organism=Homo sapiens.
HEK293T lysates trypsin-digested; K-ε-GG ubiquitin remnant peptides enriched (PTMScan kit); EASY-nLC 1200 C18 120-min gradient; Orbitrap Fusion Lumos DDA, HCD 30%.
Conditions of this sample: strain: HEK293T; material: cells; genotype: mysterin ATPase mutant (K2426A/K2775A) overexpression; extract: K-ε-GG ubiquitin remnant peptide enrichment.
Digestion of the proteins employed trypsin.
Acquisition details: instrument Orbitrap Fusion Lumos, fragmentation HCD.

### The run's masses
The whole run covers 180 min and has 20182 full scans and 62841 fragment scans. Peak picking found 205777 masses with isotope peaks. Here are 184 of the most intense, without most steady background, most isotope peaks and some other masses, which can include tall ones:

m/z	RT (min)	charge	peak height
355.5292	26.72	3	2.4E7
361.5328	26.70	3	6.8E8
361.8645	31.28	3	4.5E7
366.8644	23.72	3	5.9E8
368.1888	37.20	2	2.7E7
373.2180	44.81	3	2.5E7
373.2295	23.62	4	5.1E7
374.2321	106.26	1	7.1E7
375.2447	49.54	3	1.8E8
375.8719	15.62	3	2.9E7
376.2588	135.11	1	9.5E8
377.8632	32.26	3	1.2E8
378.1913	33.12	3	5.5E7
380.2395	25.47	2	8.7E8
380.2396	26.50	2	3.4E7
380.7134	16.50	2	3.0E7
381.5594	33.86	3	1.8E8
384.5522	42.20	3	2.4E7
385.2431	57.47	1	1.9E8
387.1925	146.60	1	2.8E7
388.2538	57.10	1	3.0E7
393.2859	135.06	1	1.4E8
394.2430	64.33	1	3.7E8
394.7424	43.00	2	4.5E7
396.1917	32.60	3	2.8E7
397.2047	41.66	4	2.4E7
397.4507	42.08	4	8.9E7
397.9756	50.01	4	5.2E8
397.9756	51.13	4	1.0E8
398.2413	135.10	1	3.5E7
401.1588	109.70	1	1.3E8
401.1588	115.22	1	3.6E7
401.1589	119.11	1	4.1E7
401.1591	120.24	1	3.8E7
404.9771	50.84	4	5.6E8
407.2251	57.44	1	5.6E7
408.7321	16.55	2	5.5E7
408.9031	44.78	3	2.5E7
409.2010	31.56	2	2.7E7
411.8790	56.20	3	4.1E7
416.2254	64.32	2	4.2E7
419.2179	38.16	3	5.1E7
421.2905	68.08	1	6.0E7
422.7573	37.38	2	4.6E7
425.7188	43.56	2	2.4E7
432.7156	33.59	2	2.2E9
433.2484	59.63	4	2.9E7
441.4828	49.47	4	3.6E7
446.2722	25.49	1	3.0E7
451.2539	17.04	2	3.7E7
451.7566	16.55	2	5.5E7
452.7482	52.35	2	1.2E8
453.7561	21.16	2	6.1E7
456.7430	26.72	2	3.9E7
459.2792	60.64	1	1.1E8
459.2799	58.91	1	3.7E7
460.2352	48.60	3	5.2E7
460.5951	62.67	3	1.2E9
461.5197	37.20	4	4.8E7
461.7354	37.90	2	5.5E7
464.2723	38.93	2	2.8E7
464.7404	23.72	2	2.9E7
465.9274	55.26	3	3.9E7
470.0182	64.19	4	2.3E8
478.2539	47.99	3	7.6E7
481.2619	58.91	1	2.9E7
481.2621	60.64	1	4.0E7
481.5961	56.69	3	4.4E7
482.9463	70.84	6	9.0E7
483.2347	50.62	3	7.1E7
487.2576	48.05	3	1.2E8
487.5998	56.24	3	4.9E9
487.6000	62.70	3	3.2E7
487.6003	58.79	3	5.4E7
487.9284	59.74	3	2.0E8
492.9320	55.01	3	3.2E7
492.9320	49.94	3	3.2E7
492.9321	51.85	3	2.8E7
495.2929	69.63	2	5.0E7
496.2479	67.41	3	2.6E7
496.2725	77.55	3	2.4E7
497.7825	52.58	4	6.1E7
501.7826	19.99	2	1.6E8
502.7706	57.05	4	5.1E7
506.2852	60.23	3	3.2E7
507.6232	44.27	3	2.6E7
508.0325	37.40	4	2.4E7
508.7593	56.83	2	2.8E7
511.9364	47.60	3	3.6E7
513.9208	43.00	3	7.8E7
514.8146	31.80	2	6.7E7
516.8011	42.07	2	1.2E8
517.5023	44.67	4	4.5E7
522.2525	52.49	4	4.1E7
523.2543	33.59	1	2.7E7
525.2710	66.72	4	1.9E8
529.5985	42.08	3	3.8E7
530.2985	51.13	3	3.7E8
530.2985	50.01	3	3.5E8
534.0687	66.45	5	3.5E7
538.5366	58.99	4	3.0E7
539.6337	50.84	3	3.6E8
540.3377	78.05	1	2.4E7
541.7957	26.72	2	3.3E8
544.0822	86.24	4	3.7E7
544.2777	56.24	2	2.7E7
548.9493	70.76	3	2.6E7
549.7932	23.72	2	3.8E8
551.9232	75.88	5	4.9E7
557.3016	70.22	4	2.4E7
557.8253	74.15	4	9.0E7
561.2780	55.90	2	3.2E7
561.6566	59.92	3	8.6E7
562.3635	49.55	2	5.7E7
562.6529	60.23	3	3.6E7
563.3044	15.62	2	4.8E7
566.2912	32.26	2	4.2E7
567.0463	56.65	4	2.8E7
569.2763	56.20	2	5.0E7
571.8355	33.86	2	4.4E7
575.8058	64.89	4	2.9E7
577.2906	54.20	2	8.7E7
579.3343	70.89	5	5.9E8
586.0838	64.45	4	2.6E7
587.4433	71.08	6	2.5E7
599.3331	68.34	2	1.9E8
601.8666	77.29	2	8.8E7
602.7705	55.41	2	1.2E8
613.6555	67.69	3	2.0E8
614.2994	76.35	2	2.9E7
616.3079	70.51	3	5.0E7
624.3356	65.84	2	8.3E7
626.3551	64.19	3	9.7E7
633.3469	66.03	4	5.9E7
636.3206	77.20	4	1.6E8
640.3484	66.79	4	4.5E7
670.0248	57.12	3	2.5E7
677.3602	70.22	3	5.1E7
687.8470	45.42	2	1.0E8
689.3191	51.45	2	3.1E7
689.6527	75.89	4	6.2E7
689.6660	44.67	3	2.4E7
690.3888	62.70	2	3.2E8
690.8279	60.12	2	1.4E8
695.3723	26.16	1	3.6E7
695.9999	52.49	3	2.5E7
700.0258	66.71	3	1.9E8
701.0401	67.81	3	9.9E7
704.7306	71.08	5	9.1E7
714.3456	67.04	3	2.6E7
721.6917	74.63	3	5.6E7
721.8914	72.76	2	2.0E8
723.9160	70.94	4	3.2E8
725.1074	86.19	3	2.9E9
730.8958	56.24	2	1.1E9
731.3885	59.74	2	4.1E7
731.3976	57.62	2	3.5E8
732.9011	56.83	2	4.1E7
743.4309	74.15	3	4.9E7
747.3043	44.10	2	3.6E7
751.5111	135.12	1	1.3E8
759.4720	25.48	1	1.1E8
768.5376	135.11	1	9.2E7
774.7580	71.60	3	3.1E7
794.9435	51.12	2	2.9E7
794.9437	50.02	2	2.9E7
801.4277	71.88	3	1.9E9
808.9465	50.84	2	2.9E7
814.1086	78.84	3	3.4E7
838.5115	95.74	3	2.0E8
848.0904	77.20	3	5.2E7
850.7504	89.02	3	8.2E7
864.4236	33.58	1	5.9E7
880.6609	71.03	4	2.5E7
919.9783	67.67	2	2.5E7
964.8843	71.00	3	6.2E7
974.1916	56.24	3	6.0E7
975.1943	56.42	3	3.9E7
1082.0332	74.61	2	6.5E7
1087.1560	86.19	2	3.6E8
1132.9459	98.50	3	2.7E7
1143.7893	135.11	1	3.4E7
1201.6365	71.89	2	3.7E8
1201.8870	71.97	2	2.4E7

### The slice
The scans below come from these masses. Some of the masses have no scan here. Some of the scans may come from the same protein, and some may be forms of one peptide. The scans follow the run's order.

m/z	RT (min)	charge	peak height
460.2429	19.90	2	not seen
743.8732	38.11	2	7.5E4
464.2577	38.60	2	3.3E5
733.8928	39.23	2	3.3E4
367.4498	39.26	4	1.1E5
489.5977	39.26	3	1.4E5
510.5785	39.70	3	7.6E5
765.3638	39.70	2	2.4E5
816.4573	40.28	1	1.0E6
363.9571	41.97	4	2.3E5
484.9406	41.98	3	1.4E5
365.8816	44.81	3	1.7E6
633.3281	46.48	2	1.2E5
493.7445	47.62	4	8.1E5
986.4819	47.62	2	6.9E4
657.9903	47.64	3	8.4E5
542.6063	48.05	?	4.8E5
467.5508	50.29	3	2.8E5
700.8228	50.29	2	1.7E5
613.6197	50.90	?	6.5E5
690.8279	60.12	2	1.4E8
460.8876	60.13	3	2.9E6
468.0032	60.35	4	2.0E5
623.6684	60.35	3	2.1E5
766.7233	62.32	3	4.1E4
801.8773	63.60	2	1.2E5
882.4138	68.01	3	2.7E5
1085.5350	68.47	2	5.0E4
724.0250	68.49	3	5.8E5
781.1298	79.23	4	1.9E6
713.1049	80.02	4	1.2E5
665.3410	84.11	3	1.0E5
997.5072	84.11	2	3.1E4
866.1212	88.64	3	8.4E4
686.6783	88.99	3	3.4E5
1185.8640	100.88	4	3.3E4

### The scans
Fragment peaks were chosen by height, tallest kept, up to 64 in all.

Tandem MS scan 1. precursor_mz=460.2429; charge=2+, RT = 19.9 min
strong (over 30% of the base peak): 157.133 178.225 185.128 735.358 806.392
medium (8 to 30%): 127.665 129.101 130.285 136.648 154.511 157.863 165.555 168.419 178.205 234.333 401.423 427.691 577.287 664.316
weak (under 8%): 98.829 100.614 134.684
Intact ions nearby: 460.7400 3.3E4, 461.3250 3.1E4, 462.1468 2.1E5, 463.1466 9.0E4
Leading candidate: IAASK[GG]C[Carbamidomethyl]R (confidence 0.99)
Source protein: Large ribosomal subunit protein eL20 (RPL18A, Q02543) (or a close relative)
Explained peaks: 157.133 [a(2)] | 185.128 [b(2)] | 577.287 [y(3)] | 664.316 [y(4)] | 735.358 [y(5)] | 806.392 [y(6)]

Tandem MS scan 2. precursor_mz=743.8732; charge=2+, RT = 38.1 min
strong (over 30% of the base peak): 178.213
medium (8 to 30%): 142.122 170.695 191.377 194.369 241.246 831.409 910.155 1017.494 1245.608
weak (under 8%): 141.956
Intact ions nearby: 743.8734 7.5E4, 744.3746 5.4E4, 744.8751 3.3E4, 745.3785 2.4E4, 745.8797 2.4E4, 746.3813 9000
Leading candidate: IQEVGEPSK[GG]EEK (confidence 0.80); alternatively IQEVGEPSKEEK[GG] (confidence 0.10)
The site of the modification is ambiguous.
Source protein: Translocation protein SEC62 (SEC62, Q99442)
Explained peaks under the best match: 831.409 [y(6)] | 1017.494 [y(8)] | 1245.608 [y(10)]

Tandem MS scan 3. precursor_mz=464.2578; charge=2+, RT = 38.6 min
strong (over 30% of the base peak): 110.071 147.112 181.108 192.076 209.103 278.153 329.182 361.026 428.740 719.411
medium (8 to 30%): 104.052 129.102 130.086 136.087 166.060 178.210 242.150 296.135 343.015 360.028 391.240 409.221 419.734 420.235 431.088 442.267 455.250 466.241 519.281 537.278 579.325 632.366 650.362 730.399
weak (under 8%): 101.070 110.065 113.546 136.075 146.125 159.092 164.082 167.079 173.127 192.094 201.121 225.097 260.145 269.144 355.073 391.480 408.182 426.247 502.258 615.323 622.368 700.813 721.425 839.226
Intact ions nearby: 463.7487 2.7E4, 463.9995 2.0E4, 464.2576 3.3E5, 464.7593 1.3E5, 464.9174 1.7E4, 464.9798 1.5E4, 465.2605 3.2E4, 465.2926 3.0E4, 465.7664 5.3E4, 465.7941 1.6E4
Leading candidate: AHSIQIMK (confidence 0.99)
Source protein: Large ribosomal subunit protein eL20 (RPL18A, Q02543)
Explained peaks: 101.070 [immonium Q] | 104.052 [immonium M] | 110.071 [immonium H] | 129.102 [y(1)-H2O] | 130.086 [y(1)-NH3] | 147.112 [y(1)] | 173.127 [internal SI-CO] | 181.108 [a(2)] | 201.121 [internal SI] | 209.103 [b(2)] | 225.097 [internal HS] | 242.150 [internal IQ] | 260.145 [y(2)-H2O] | 269.144 [b(5)++] | 278.153 [y(2)] | 296.135 [b(3)] | 329.182 [internal SIQ] | 391.240 [y(3)] | 409.221 [b(4)] | 419.734 [y(7)-H2O++] | 428.740 [y(7)++] | 442.267 [internal SIQI] | 455.250 [parent-H2O++] | 466.241 [internal HSIQ] | 537.278 [b(5)] | 622.368 [a(6)] | 650.362 [b(6)] | 719.411 [y(6)]

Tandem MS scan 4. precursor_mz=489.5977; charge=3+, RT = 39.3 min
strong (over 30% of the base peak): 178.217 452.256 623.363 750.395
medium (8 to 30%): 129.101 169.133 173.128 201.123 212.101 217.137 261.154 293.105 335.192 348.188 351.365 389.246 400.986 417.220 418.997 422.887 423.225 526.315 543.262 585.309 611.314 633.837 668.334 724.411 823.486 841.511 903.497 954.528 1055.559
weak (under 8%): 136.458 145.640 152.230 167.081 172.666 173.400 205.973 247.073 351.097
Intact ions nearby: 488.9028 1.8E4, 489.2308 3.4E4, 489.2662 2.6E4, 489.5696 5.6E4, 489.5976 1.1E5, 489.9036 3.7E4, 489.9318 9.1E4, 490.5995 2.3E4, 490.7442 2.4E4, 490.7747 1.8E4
Leading candidate: LSPNTMVTPHK[GG]K (confidence 0.98)
Source protein: Josephin-1 (JOSD1, Q15040)
Explained peaks: 129.101 [y(1)-H2O] | 173.128 [a(2)] | 201.123 [b(2)] | 389.246 [y(2)] | 526.315 [y(3)] | 543.262 [internal PNTMV] | 585.309 [y(9)++] | 623.363 [y(4)] | 633.837 [y(10)++] | 668.334 [y(11)-H2O++] | 724.411 [y(5)] | 823.486 [y(6)] | 954.528 [y(7)] | 1055.559 [y(8)]

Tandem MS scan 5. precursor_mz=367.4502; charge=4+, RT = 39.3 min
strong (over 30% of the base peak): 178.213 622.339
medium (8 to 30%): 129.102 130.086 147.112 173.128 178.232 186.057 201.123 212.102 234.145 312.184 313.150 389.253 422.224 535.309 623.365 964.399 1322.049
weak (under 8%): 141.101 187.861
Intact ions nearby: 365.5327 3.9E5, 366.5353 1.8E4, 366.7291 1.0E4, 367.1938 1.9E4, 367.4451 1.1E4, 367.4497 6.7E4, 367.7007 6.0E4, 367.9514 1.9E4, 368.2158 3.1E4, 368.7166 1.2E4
Same neutral mass as scan 4, in a different charge state and at about the same time. Shared peaks include that scan's b(2), y(2) and y(4).
Leading candidate: LSPNTMVTPHK[GG]K (confidence 0.90)
Source protein: Josephin-1 (JOSD1, Q15040)
Explained peaks: 129.102 [y(1)-H2O] | 130.086 [y(1)-NH3] | 147.112 [y(1)] | 173.128 [a(2)] | 201.123 [b(2)] | 312.184 [y(4)++] | 313.150 [internal PNT] | 389.253 [y(2)] | 623.365 [y(4)]

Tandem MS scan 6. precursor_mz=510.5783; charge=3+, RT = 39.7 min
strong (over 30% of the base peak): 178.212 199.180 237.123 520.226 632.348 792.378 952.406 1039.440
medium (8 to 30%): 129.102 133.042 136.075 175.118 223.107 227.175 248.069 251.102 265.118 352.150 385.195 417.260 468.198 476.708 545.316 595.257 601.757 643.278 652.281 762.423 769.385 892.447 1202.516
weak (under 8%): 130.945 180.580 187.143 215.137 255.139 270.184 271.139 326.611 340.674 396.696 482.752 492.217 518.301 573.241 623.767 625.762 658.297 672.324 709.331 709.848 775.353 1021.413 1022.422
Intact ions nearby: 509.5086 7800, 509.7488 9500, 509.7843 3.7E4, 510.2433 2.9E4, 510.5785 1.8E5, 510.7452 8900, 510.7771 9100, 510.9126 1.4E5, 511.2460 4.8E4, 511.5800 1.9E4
Leading candidate: ILTYSC[Carbamidomethyl]C[Carbamidomethyl]SQK[GG]R (confidence 0.99)
Source protein: Solute carrier family 15 member 4 (SLC15A4, Q8N697)
Explained peaks: 133.042 [immonium C(cam)] | 136.075 [immonium Y] | 175.118 [y(1)] | 187.143 [internal LT-CO] | 199.180 [a(2)] | 215.137 [internal LT] | 223.107 [internal YS-CO] | 227.175 [b(2)] | 237.123 [internal TY-CO] | 248.069 [internal SC[Carbamidomethyl]] | 251.102 [internal YS] | 265.118 [internal TY] | 352.150 [internal TYS] | 396.696 [y(5)++] | 417.260 [y(2)] | 468.198 [y(6)-NH3++] | 476.708 [y(6)++] | 520.226 [y(7)++] | 545.316 [y(3)] | 601.757 [y(8)++] | 632.348 [y(4)] | 643.278 [y(9)-H2O++] | 652.281 [y(9)++] | 775.353 [y(5)-NH3] | 792.378 [y(5)] | 952.406 [y(6)] | 1022.422 [y(7)-NH3] | 1039.440 [y(7)] | 1202.516 [y(8)]

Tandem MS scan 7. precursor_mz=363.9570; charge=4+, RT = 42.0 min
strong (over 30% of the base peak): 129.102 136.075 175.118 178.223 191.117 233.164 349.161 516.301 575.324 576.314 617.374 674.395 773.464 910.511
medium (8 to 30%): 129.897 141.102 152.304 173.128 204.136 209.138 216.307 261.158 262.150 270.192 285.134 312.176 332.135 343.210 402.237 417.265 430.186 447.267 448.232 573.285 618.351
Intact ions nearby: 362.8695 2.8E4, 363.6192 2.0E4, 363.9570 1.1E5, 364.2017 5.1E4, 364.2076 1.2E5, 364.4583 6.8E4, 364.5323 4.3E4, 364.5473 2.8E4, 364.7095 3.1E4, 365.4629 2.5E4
Leading candidate: IFAPNHVVAK[GG]SR (confidence 0.99)
Source protein: Large ribosomal subunit protein eL20 (RPL18A, Q02543)
Explained peaks: 175.118 [y(1)] | 233.164 [a(2)] | 261.158 [b(2)] | 262.150 [y(2)] | 349.161 [internal PNH] | 448.232 [internal PNHV] | 575.324 [y(4)] | 674.395 [y(5)] | 773.464 [y(6)] | 910.511 [y(7)]

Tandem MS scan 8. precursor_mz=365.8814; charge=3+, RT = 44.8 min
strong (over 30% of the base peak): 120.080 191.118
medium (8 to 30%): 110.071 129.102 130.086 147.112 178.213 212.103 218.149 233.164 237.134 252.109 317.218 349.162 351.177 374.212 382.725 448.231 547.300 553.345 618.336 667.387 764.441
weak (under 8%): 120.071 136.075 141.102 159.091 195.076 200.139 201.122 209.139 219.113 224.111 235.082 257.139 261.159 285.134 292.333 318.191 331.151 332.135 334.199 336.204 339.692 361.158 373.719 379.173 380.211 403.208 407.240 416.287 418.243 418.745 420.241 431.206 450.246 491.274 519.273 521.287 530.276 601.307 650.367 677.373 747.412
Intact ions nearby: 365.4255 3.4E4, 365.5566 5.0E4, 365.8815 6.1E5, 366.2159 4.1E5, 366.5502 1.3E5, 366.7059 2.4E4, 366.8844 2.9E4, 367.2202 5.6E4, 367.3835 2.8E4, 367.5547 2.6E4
Compared with scan 7, this peptide measures about 357.18 Da lighter. Shared peaks include scan 7's b(2). Moved by the same mass: scan 7's y(4) to 218.149 (y(2) here), y(5) to 317.218 (y(3) here), y(6) to 416.287 (y(4) here), y(7) to 553.345 (y(5) here).
Leading candidate: IFAPNHVVAK (confidence 0.99)
Source protein: Large ribosomal subunit protein eL20 (RPL18A, Q02543)
Explained peaks: 110.071 [immonium H] | 120.080 [immonium F] | 129.102 [y(1)-H2O] | 130.086 [y(1)-NH3] | 147.112 [y(1)] | 191.118 [internal FA-CO] | 200.139 [y(2)-H2O] | 201.122 [y(2)-NH3] | 209.139 [internal HV-CO] | 212.103 [internal PN] | 218.149 [y(2)] | 219.113 [internal FA] | 233.164 [a(2)] | 237.134 [internal HV] | 252.109 [internal NH] | 261.159 [b(2)] | 317.218 [y(3)] | 334.199 [y(6)++] | 336.204 [internal HVV] | 349.162 [internal PNH] | 351.177 [internal NHV] | 374.212 [y(7)-NH3++] | 382.725 [y(7)++] | 407.240 [internal HVVA] | 416.287 [y(4)] | 418.243 [y(8)++] | 448.231 [internal PNHV] | 450.246 [internal NHVV] | 547.300 [internal PNHVV] | 553.345 [y(5)] | 618.336 [internal PNHVVA] | 650.367 [y(6)-NH3] | 667.387 [y(6)] | 747.412 [y(7)-NH3] | 764.441 [y(7)]

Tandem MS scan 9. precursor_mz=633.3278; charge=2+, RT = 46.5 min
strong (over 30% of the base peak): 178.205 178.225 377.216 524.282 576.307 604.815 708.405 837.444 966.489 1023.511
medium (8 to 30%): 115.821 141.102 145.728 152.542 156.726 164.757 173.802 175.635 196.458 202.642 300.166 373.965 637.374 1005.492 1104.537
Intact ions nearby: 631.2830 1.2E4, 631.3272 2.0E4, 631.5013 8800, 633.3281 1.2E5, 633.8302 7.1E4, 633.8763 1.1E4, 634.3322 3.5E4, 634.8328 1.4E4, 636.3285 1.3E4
Leading candidate: K[GG]GEEALFTTR (confidence 0.99)
Source protein: Translocation protein SEC62 (SEC62, Q99442)
Explained peaks: 300.166 [b(2)] | 377.216 [y(3)] | 524.282 [y(4)] | 708.405 [y(6)] | 837.444 [y(7)] | 966.489 [y(8)] | 1005.492 [y(9)-H2O] | 1023.511 [y(9)]

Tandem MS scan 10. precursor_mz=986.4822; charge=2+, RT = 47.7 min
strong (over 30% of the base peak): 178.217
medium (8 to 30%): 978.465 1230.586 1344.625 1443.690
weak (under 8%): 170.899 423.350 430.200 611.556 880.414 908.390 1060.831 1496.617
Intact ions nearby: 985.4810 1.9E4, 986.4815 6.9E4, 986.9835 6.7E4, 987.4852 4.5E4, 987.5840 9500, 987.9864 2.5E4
Leading candidate: NVTDVVNTC[Carbamidomethyl]HDAGISK[GG]K (confidence 0.85)
Source protein: RNA-splicing ligase RtcB homolog (RTCB, Q9Y3I0)
Explained peaks: 430.200 [b(4)] | 1230.586 [y(10)] | 1344.625 [y(11)] | 1443.690 [y(12)]

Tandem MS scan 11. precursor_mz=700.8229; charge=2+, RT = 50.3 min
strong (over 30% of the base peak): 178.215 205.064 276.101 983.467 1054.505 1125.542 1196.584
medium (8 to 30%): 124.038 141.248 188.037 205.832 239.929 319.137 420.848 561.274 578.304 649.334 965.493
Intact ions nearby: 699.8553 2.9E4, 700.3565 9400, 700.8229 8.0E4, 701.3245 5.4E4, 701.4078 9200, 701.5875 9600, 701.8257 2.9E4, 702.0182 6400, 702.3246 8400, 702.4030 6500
Leading candidate: GM[Oxidation]AAAGNYAW[Trp->Kynurenin]VNR (confidence 0.85)
Source protein: RNA-splicing ligase RtcB homolog (RTCB, Q9Y3I0)
Explained peaks: 205.064 [b(2)] | 276.101 [b(3)] | 561.274 [y(4)-NH3] | 578.304 [y(4)] | 649.334 [y(5)] | 983.467 [y(8)] | 1054.505 [y(9)] | 1125.542 [y(10)] | 1196.584 [y(11)]

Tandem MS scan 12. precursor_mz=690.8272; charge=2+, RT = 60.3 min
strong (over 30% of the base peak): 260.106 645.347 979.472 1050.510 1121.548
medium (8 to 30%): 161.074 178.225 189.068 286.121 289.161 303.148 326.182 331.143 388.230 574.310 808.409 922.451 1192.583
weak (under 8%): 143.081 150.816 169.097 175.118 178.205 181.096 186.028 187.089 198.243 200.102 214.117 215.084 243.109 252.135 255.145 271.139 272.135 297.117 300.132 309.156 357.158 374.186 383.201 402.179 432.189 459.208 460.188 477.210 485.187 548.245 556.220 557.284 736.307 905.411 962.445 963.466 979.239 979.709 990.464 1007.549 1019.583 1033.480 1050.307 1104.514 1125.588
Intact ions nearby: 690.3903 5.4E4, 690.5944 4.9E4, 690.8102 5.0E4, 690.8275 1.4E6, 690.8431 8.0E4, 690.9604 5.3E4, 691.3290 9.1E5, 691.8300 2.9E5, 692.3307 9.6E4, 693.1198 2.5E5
Leading candidate: GMAAAGNYAWVNR (confidence 0.99)
Source protein: RNA-splicing ligase RtcB homolog (RTCB, Q9Y3I0)
Explained peaks: 143.081 [internal AA] | 161.074 [a(2)] | 175.118 [y(1)] | 189.068 [b(2)] | 200.102 [internal AAG] | 214.117 [internal VN] | 243.109 [internal AGN] | 260.106 [b(3)] | 271.139 [internal AAAG] | 272.135 [y(2)-NH3] | 289.161 [y(2)] | 303.148 [a(4)] | 331.143 [b(4)] | 374.186 [a(5)] | 388.230 [y(3)] | 402.179 [b(5)] | 556.220 [b(7)-NH3] | 557.284 [y(4)-NH3] | 574.310 [y(4)] | 645.347 [y(5)] | 736.307 [b(8)] | 808.409 [y(6)] | 922.451 [y(7)] | 962.445 [y(8)-NH3] | 979.472 [y(8)] | 1033.480 [y(9)-NH3] | 1050.510 [y(9)] | 1104.514 [y(10)-NH3] | 1121.548 [y(10)] | 1192.583 [y(11)]

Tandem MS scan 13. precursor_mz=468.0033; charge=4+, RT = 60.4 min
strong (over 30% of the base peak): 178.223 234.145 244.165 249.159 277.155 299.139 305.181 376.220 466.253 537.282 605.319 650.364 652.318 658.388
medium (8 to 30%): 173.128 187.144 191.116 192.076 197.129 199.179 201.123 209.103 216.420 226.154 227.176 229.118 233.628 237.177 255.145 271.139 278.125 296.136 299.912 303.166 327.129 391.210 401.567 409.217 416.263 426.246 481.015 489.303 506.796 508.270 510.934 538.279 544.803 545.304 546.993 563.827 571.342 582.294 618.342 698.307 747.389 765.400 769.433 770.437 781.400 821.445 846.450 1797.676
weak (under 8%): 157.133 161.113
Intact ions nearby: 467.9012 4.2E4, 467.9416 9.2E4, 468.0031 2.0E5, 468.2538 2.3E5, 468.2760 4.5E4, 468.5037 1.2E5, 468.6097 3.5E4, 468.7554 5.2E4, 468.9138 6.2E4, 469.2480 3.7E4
Compared with scan 3, this peptide measures about 941.48 Da heavier. Recurring here: scan 3's b(2), b(3), b(4), b(5) and b(6).
Leading candidate: AHSIQIMK[GG]VEEIAASK (confidence 0.99)
Source protein: Large ribosomal subunit protein eL20 (RPL18A, Q02543)
Explained peaks: 209.103 [b(2)] | 234.145 [y(2)] | 278.125 [b(3)-H2O] | 296.136 [b(3)] | 305.181 [y(3)] | 376.220 [y(4)] | 391.210 [b(7)++] | 409.217 [b(4)] | 489.303 [y(5)] | 537.282 [b(5)] | 544.803 [y(9)++] | 618.342 [y(6)] | 650.364 [b(6)] | 747.389 [y(7)] | 781.400 [b(7)] | 846.450 [y(8)]

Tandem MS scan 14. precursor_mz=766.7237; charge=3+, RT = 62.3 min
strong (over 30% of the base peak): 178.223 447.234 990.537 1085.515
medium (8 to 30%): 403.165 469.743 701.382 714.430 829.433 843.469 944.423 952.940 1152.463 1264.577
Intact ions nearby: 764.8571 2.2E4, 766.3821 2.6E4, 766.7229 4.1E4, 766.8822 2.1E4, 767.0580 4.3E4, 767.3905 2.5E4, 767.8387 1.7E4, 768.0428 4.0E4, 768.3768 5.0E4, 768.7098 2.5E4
Leading candidate: KSSGEIVYC[Carbamidomethyl]GQVFEK[GG]SPLR (confidence 0.90)
Source protein: Large ribosomal subunit protein eL20 (RPL18A, Q02543)
Explained peaks: 701.382 [b(7)] | 714.430 [y(5)] | 843.469 [y(6)] | 990.537 [y(7)]

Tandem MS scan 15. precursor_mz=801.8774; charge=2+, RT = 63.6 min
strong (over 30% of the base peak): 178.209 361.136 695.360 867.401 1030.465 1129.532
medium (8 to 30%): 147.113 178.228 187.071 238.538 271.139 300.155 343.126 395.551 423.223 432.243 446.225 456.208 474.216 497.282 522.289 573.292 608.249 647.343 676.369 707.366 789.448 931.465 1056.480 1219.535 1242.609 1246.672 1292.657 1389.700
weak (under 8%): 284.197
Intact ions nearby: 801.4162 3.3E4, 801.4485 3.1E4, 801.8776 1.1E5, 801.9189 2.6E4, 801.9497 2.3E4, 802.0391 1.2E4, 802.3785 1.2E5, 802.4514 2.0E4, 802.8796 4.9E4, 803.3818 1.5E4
Leading candidate: SSGEIVYC[Carbamidomethyl]GQVFEK (confidence 0.99)
Source protein: Large ribosomal subunit protein eL20 (RPL18A, Q02543)
Explained peaks: 147.113 [y(1)] | 187.071 [internal GE] | 300.155 [internal GEI] | 343.126 [b(4)-H2O] | 361.136 [b(4)] | 423.223 [y(3)] | 446.225 [a(5)] | 456.208 [b(5)-H2O] | 474.216 [b(5)] | 522.289 [y(4)] | 573.292 [b(6)] | 707.366 [y(6)] | 867.401 [y(7)] | 1030.465 [y(8)] | 1129.532 [y(9)] | 1242.609 [y(10)]

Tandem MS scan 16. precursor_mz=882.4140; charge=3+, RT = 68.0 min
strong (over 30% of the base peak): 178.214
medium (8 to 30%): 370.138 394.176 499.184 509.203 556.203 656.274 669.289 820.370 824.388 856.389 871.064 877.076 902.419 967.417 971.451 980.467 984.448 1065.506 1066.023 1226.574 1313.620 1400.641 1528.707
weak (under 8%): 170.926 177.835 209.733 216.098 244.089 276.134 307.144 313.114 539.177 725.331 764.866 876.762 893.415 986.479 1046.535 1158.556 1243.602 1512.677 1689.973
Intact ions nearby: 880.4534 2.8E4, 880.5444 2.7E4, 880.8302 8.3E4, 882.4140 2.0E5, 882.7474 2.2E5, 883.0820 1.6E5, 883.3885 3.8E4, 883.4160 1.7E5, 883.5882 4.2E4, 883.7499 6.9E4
Leading candidate: QSNGEGIGVFQQSSK[GG]QSLFDSC[Carbamidomethyl]K (confidence 0.99)
Source protein: Solute carrier family 15 member 4 (SLC15A4, Q8N697)
Explained peaks: 216.098 [b(2)] | 276.134 [internal FQ] | 307.144 [y(2)] | 313.114 [b(3)-NH3] | 370.138 [b(4)-NH3] | 394.176 [y(3)] | 499.184 [b(5)-NH3] | 509.203 [y(4)] | 556.203 [b(6)-NH3] | 656.274 [y(5)] | 669.289 [b(7)-NH3] | 725.331 [b(8)-H2O] | 764.866 [y(12)++] | 820.370 [y(13)-NH3++] | 824.388 [b(9)-H2O] | 856.389 [y(7)] | 893.415 [y(14)-H2O++] | 902.419 [y(14)++] | 967.417 [y(8)-NH3] | 971.451 [b(10)-H2O] | 980.467 [y(16)++] | 984.448 [y(8)] | 986.479 [b(18)-H2O++] | 1065.506 [y(18)++] | 1158.556 [y(20)++] | 1226.574 [y(9)] | 1313.620 [y(10)] | 1400.641 [y(11)] | 1528.707 [y(12)]

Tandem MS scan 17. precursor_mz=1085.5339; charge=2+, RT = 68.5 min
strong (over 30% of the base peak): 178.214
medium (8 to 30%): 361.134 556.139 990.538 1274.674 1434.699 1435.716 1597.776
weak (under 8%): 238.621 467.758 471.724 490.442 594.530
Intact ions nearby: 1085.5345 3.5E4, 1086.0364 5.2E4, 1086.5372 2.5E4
Compared with scan 15, this peptide measures about 567.31 Da heavier. The peaks in common include scan 15's b(4). Moved by the same mass: scan 15's y(3) to 990.538 (y(7) here), y(6) to 1274.674 (y(10) here), y(7) to 1434.699 (y(11) here), y(8) to 1597.776 (y(12) here).
Leading candidate: SSGEIVYC[Carbamidomethyl]GQVFEK[GG]SPLR (confidence 0.90)
Source protein: Large ribosomal subunit protein eL20 (RPL18A, Q02543)
Explained peaks: 361.134 [b(4)] | 990.538 [y(7)] | 1274.674 [y(10)] | 1434.699 [y(11)] | 1597.776 [y(12)]

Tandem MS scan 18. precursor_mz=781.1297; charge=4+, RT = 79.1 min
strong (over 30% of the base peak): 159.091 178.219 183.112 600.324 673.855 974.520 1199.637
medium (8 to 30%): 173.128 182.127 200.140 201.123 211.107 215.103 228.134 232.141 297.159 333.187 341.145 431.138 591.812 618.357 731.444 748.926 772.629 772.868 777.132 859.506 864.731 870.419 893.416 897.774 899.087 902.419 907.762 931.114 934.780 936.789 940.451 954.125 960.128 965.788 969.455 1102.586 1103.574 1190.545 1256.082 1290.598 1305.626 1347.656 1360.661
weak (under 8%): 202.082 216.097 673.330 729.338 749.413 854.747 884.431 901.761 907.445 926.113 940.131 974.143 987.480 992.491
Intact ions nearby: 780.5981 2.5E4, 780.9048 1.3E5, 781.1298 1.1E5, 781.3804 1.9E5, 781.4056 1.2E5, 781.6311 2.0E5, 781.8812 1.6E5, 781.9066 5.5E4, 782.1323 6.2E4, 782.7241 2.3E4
Leading candidate: unassigned
Seems to contain ions of: VDFPQDQLTALTGR (2+, m/z 780.90): 215.103 [b(2)] | 232.141 [y(2)] | 333.187 [y(3)] | 618.357 [y(6)] | 731.444 [y(7)] | 1102.586 [y(10)] | 1199.637 [y(11)]

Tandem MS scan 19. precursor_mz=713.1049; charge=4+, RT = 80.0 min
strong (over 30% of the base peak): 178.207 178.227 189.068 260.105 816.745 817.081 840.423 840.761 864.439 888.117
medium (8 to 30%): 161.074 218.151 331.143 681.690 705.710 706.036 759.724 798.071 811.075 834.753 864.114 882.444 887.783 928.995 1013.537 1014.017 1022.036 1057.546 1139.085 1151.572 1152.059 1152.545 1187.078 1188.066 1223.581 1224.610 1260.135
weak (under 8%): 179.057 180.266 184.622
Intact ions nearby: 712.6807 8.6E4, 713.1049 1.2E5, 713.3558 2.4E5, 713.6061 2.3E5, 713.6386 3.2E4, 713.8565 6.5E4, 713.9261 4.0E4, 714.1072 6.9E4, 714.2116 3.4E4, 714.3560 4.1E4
Against scan 12, this peptide measures about 1468.75 Da heavier. Shared peaks include that scan's b(2), b(3) and b(4).
Leading candidate: GMAAAGNYAWVNRSSMTFLTRQAFAK (confidence 0.90)
Source protein: RNA-splicing ligase RtcB homolog (RTCB, Q9Y3I0)
Explained peaks: 161.074 [a(2)] | 189.068 [b(2)] | 218.151 [y(2)] | 260.105 [b(3)] | 331.143 [b(4)] | 681.690 [y(17)+++] | 759.724 [y(19)+++] | 816.745 [y(21)+++] | 817.081 [y(21)+++ isotope] | 840.423 [y(22)+++] | 840.761 [y(22)+++ isotope] | 864.114 [y(23)+++] | 887.783 [y(24)+++] | 888.117 [y(24)+++ isotope] | 928.995 [y(16)++] | 1022.036 [y(17)++] | 1057.546 [y(18)++] | 1139.085 [y(19)++] | 1224.610 [y(21)++] | 1260.135 [y(22)++]

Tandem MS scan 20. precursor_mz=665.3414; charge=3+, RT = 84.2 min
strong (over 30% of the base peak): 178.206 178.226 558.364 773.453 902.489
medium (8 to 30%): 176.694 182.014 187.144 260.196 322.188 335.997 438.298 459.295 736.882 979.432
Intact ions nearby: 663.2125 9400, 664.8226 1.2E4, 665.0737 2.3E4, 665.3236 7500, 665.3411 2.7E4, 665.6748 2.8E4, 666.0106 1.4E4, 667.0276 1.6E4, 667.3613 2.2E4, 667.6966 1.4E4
Leading candidate: SDK[GG]YIEELESQVAQLK (confidence 0.90)
Source protein: ORC ubiquitin ligase 1 (OBI1, Q5W0B1)
Explained peaks: 260.196 [y(2)] | 459.295 [y(4)] | 558.364 [y(5)] | 773.453 [y(7)] | 902.489 [y(8)] | 979.432 [b(7)]

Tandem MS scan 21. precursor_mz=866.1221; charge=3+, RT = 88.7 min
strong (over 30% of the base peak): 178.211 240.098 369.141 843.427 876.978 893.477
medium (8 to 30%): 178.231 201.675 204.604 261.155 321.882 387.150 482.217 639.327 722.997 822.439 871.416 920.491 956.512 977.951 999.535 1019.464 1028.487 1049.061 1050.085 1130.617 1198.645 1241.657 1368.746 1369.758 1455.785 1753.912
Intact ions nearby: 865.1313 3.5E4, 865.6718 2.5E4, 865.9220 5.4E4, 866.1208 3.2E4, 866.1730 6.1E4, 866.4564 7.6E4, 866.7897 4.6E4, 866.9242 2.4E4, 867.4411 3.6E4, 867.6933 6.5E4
Leading candidate: EQEIVASSPSLSGLK[GG]LGFESIYK (confidence 0.99)
Source protein: DNA primase large subunit (PRIM2, P49643)
Explained peaks: 240.098 [b(2)-H2O] | 369.141 [b(3)-H2O] | 387.150 [b(3)] | 482.217 [b(4)-H2O] | 639.327 [y(5)] | 843.427 [y(7)] | 876.978 [y(15)++] | 920.491 [y(16)++] | 956.512 [y(8)] | 999.535 [y(18)++] | 1028.487 [b(10)] | 1049.061 [y(19)++] | 1198.645 [y(9)] | 1368.746 [y(11)] | 1369.758 [y(11) isotope] | 1455.785 [y(12)] | 1753.912 [b(16)]

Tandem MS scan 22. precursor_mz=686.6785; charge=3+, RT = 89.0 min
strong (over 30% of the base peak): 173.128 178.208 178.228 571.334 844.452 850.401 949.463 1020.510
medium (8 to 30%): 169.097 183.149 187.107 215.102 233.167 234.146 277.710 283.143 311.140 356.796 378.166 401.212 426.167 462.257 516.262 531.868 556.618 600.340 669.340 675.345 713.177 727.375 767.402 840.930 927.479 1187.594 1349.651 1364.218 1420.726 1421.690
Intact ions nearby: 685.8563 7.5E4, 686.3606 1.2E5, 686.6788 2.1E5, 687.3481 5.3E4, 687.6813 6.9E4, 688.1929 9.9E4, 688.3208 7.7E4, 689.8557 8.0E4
Leading candidate: VDYFIASK[GG]AVDC[Carbamidomethyl]LLDSK (confidence 0.99)
Source protein: Translocation protein SEC62 (SEC62, Q99442)
Explained peaks: 187.107 [a(2)] | 215.102 [b(2)] | 234.146 [y(2)] | 378.166 [b(3)] | 401.212 [internal ASK[GG]] | 426.167 [internal DYF] | 462.257 [y(4)] | 675.345 [y(11)++] | 767.402 [y(13)++] | 840.930 [y(14)++] | 850.401 [y(7)] | 949.463 [y(8)] | 1020.510 [y(9)] | 1349.651 [y(11)] | 1420.726 [y(12)]

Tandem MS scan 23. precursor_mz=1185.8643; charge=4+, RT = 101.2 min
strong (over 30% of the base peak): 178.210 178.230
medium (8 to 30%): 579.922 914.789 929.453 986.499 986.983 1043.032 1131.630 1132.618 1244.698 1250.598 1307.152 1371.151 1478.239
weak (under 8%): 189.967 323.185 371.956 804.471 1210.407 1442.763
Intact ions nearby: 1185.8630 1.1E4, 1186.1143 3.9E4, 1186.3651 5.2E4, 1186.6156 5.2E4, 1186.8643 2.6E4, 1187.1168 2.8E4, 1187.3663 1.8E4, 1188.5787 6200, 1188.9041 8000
Leading candidate: no confident match

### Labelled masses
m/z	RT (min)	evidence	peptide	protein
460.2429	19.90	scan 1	IAASK[GG]C[Carbamidomethyl]R	RPL18A (or a close relative)
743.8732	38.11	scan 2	IQEVGEPSK[GG]EEK (site uncertain)	SEC62
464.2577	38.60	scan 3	AHSIQIMK	RPL18A
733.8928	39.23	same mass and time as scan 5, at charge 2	LSPNTMVTPHK[GG]K	JOSD1
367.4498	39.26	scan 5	LSPNTMVTPHK[GG]K	JOSD1
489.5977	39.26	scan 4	LSPNTMVTPHK[GG]K	JOSD1
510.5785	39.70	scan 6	ILTYSC[Carbamidomethyl]C[Carbamidomethyl]SQK[GG]R	SLC15A4
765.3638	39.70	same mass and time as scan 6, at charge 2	ILTYSC[Carbamidomethyl]C[Carbamidomethyl]SQK[GG]R	SLC15A4
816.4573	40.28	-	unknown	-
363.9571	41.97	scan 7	IFAPNHVVAK[GG]SR	RPL18A
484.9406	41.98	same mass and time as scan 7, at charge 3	IFAPNHVVAK[GG]SR	RPL18A
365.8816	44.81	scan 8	IFAPNHVVAK	RPL18A
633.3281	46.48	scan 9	K[GG]GEEALFTTR	SEC62
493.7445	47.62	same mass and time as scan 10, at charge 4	NVTDVVNTC[Carbamidomethyl]HDAGISK[GG]K	RTCB
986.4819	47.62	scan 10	NVTDVVNTC[Carbamidomethyl]HDAGISK[GG]K	RTCB
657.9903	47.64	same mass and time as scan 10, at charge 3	NVTDVVNTC[Carbamidomethyl]HDAGISK[GG]K	RTCB
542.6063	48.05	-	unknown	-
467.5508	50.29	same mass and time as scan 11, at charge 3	GM[Oxidation]AAAGNYAW[Trp->Kynurenin]VNR	RTCB
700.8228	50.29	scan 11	GM[Oxidation]AAAGNYAW[Trp->Kynurenin]VNR	RTCB
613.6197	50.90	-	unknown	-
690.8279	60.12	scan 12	GMAAAGNYAWVNR	RTCB
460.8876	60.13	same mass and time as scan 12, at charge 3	GMAAAGNYAWVNR	RTCB
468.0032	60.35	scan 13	AHSIQIMK[GG]VEEIAASK	RPL18A
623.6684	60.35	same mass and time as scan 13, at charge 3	AHSIQIMK[GG]VEEIAASK	RPL18A
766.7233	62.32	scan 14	KSSGEIVYC[Carbamidomethyl]GQVFEK[GG]SPLR	RPL18A
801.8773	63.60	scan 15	SSGEIVYC[Carbamidomethyl]GQVFEK	RPL18A
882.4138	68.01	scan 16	QSNGEGIGVFQQSSK[GG]QSLFDSC[Carbamidomethyl]K	SLC15A4
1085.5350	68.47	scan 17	SSGEIVYC[Carbamidomethyl]GQVFEK[GG]SPLR	RPL18A
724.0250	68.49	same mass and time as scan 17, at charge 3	SSGEIVYC[Carbamidomethyl]GQVFEK[GG]SPLR	RPL18A
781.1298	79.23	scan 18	unknown	-
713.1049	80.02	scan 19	GMAAAGNYAWVNRSSMTFLTRQAFAK	RTCB
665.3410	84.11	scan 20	SDK[GG]YIEELESQVAQLK	OBI1
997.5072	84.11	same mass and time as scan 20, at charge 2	SDK[GG]YIEELESQVAQLK	OBI1
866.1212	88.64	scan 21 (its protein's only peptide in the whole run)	EQEIVASSPSLSGLK[GG]LGFESIYK	PRIM2 (rests on one peptide)
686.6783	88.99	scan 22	VDYFIASK[GG]AVDC[Carbamidomethyl]LLDSK	SEC62
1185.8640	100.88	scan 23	unknown	-

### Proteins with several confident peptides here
- Scans 1, 3, 7, 8, 13, 14, 15 and 17: 8 peptides of Large ribosomal subunit protein eL20 (RPL18A, Q02543). These scans cover residues 32-43, 56-74 and 121-138 of its 176 residues. 1 of the peptides could also come from a close relative.
- Scans 2, 9 and 22: 3 peptides of Translocation protein SEC62 (SEC62, Q99442). These scans cover residues 11-22, 44-60 and 66-75 of its 399 residues.
- Scans 6 and 16: 2 peptides of Solute carrier family 15 member 4 (SLC15A4, Q8N697). These scans cover residues 263-273 and 278-300 of its 577 residues.
- Scans 10, 11, 12 and 19: 3 peptides of RNA-splicing ligase RtcB homolog (RTCB, Q9Y3I0). These scans cover residues 309-334 and 477-493 of its 505 residues.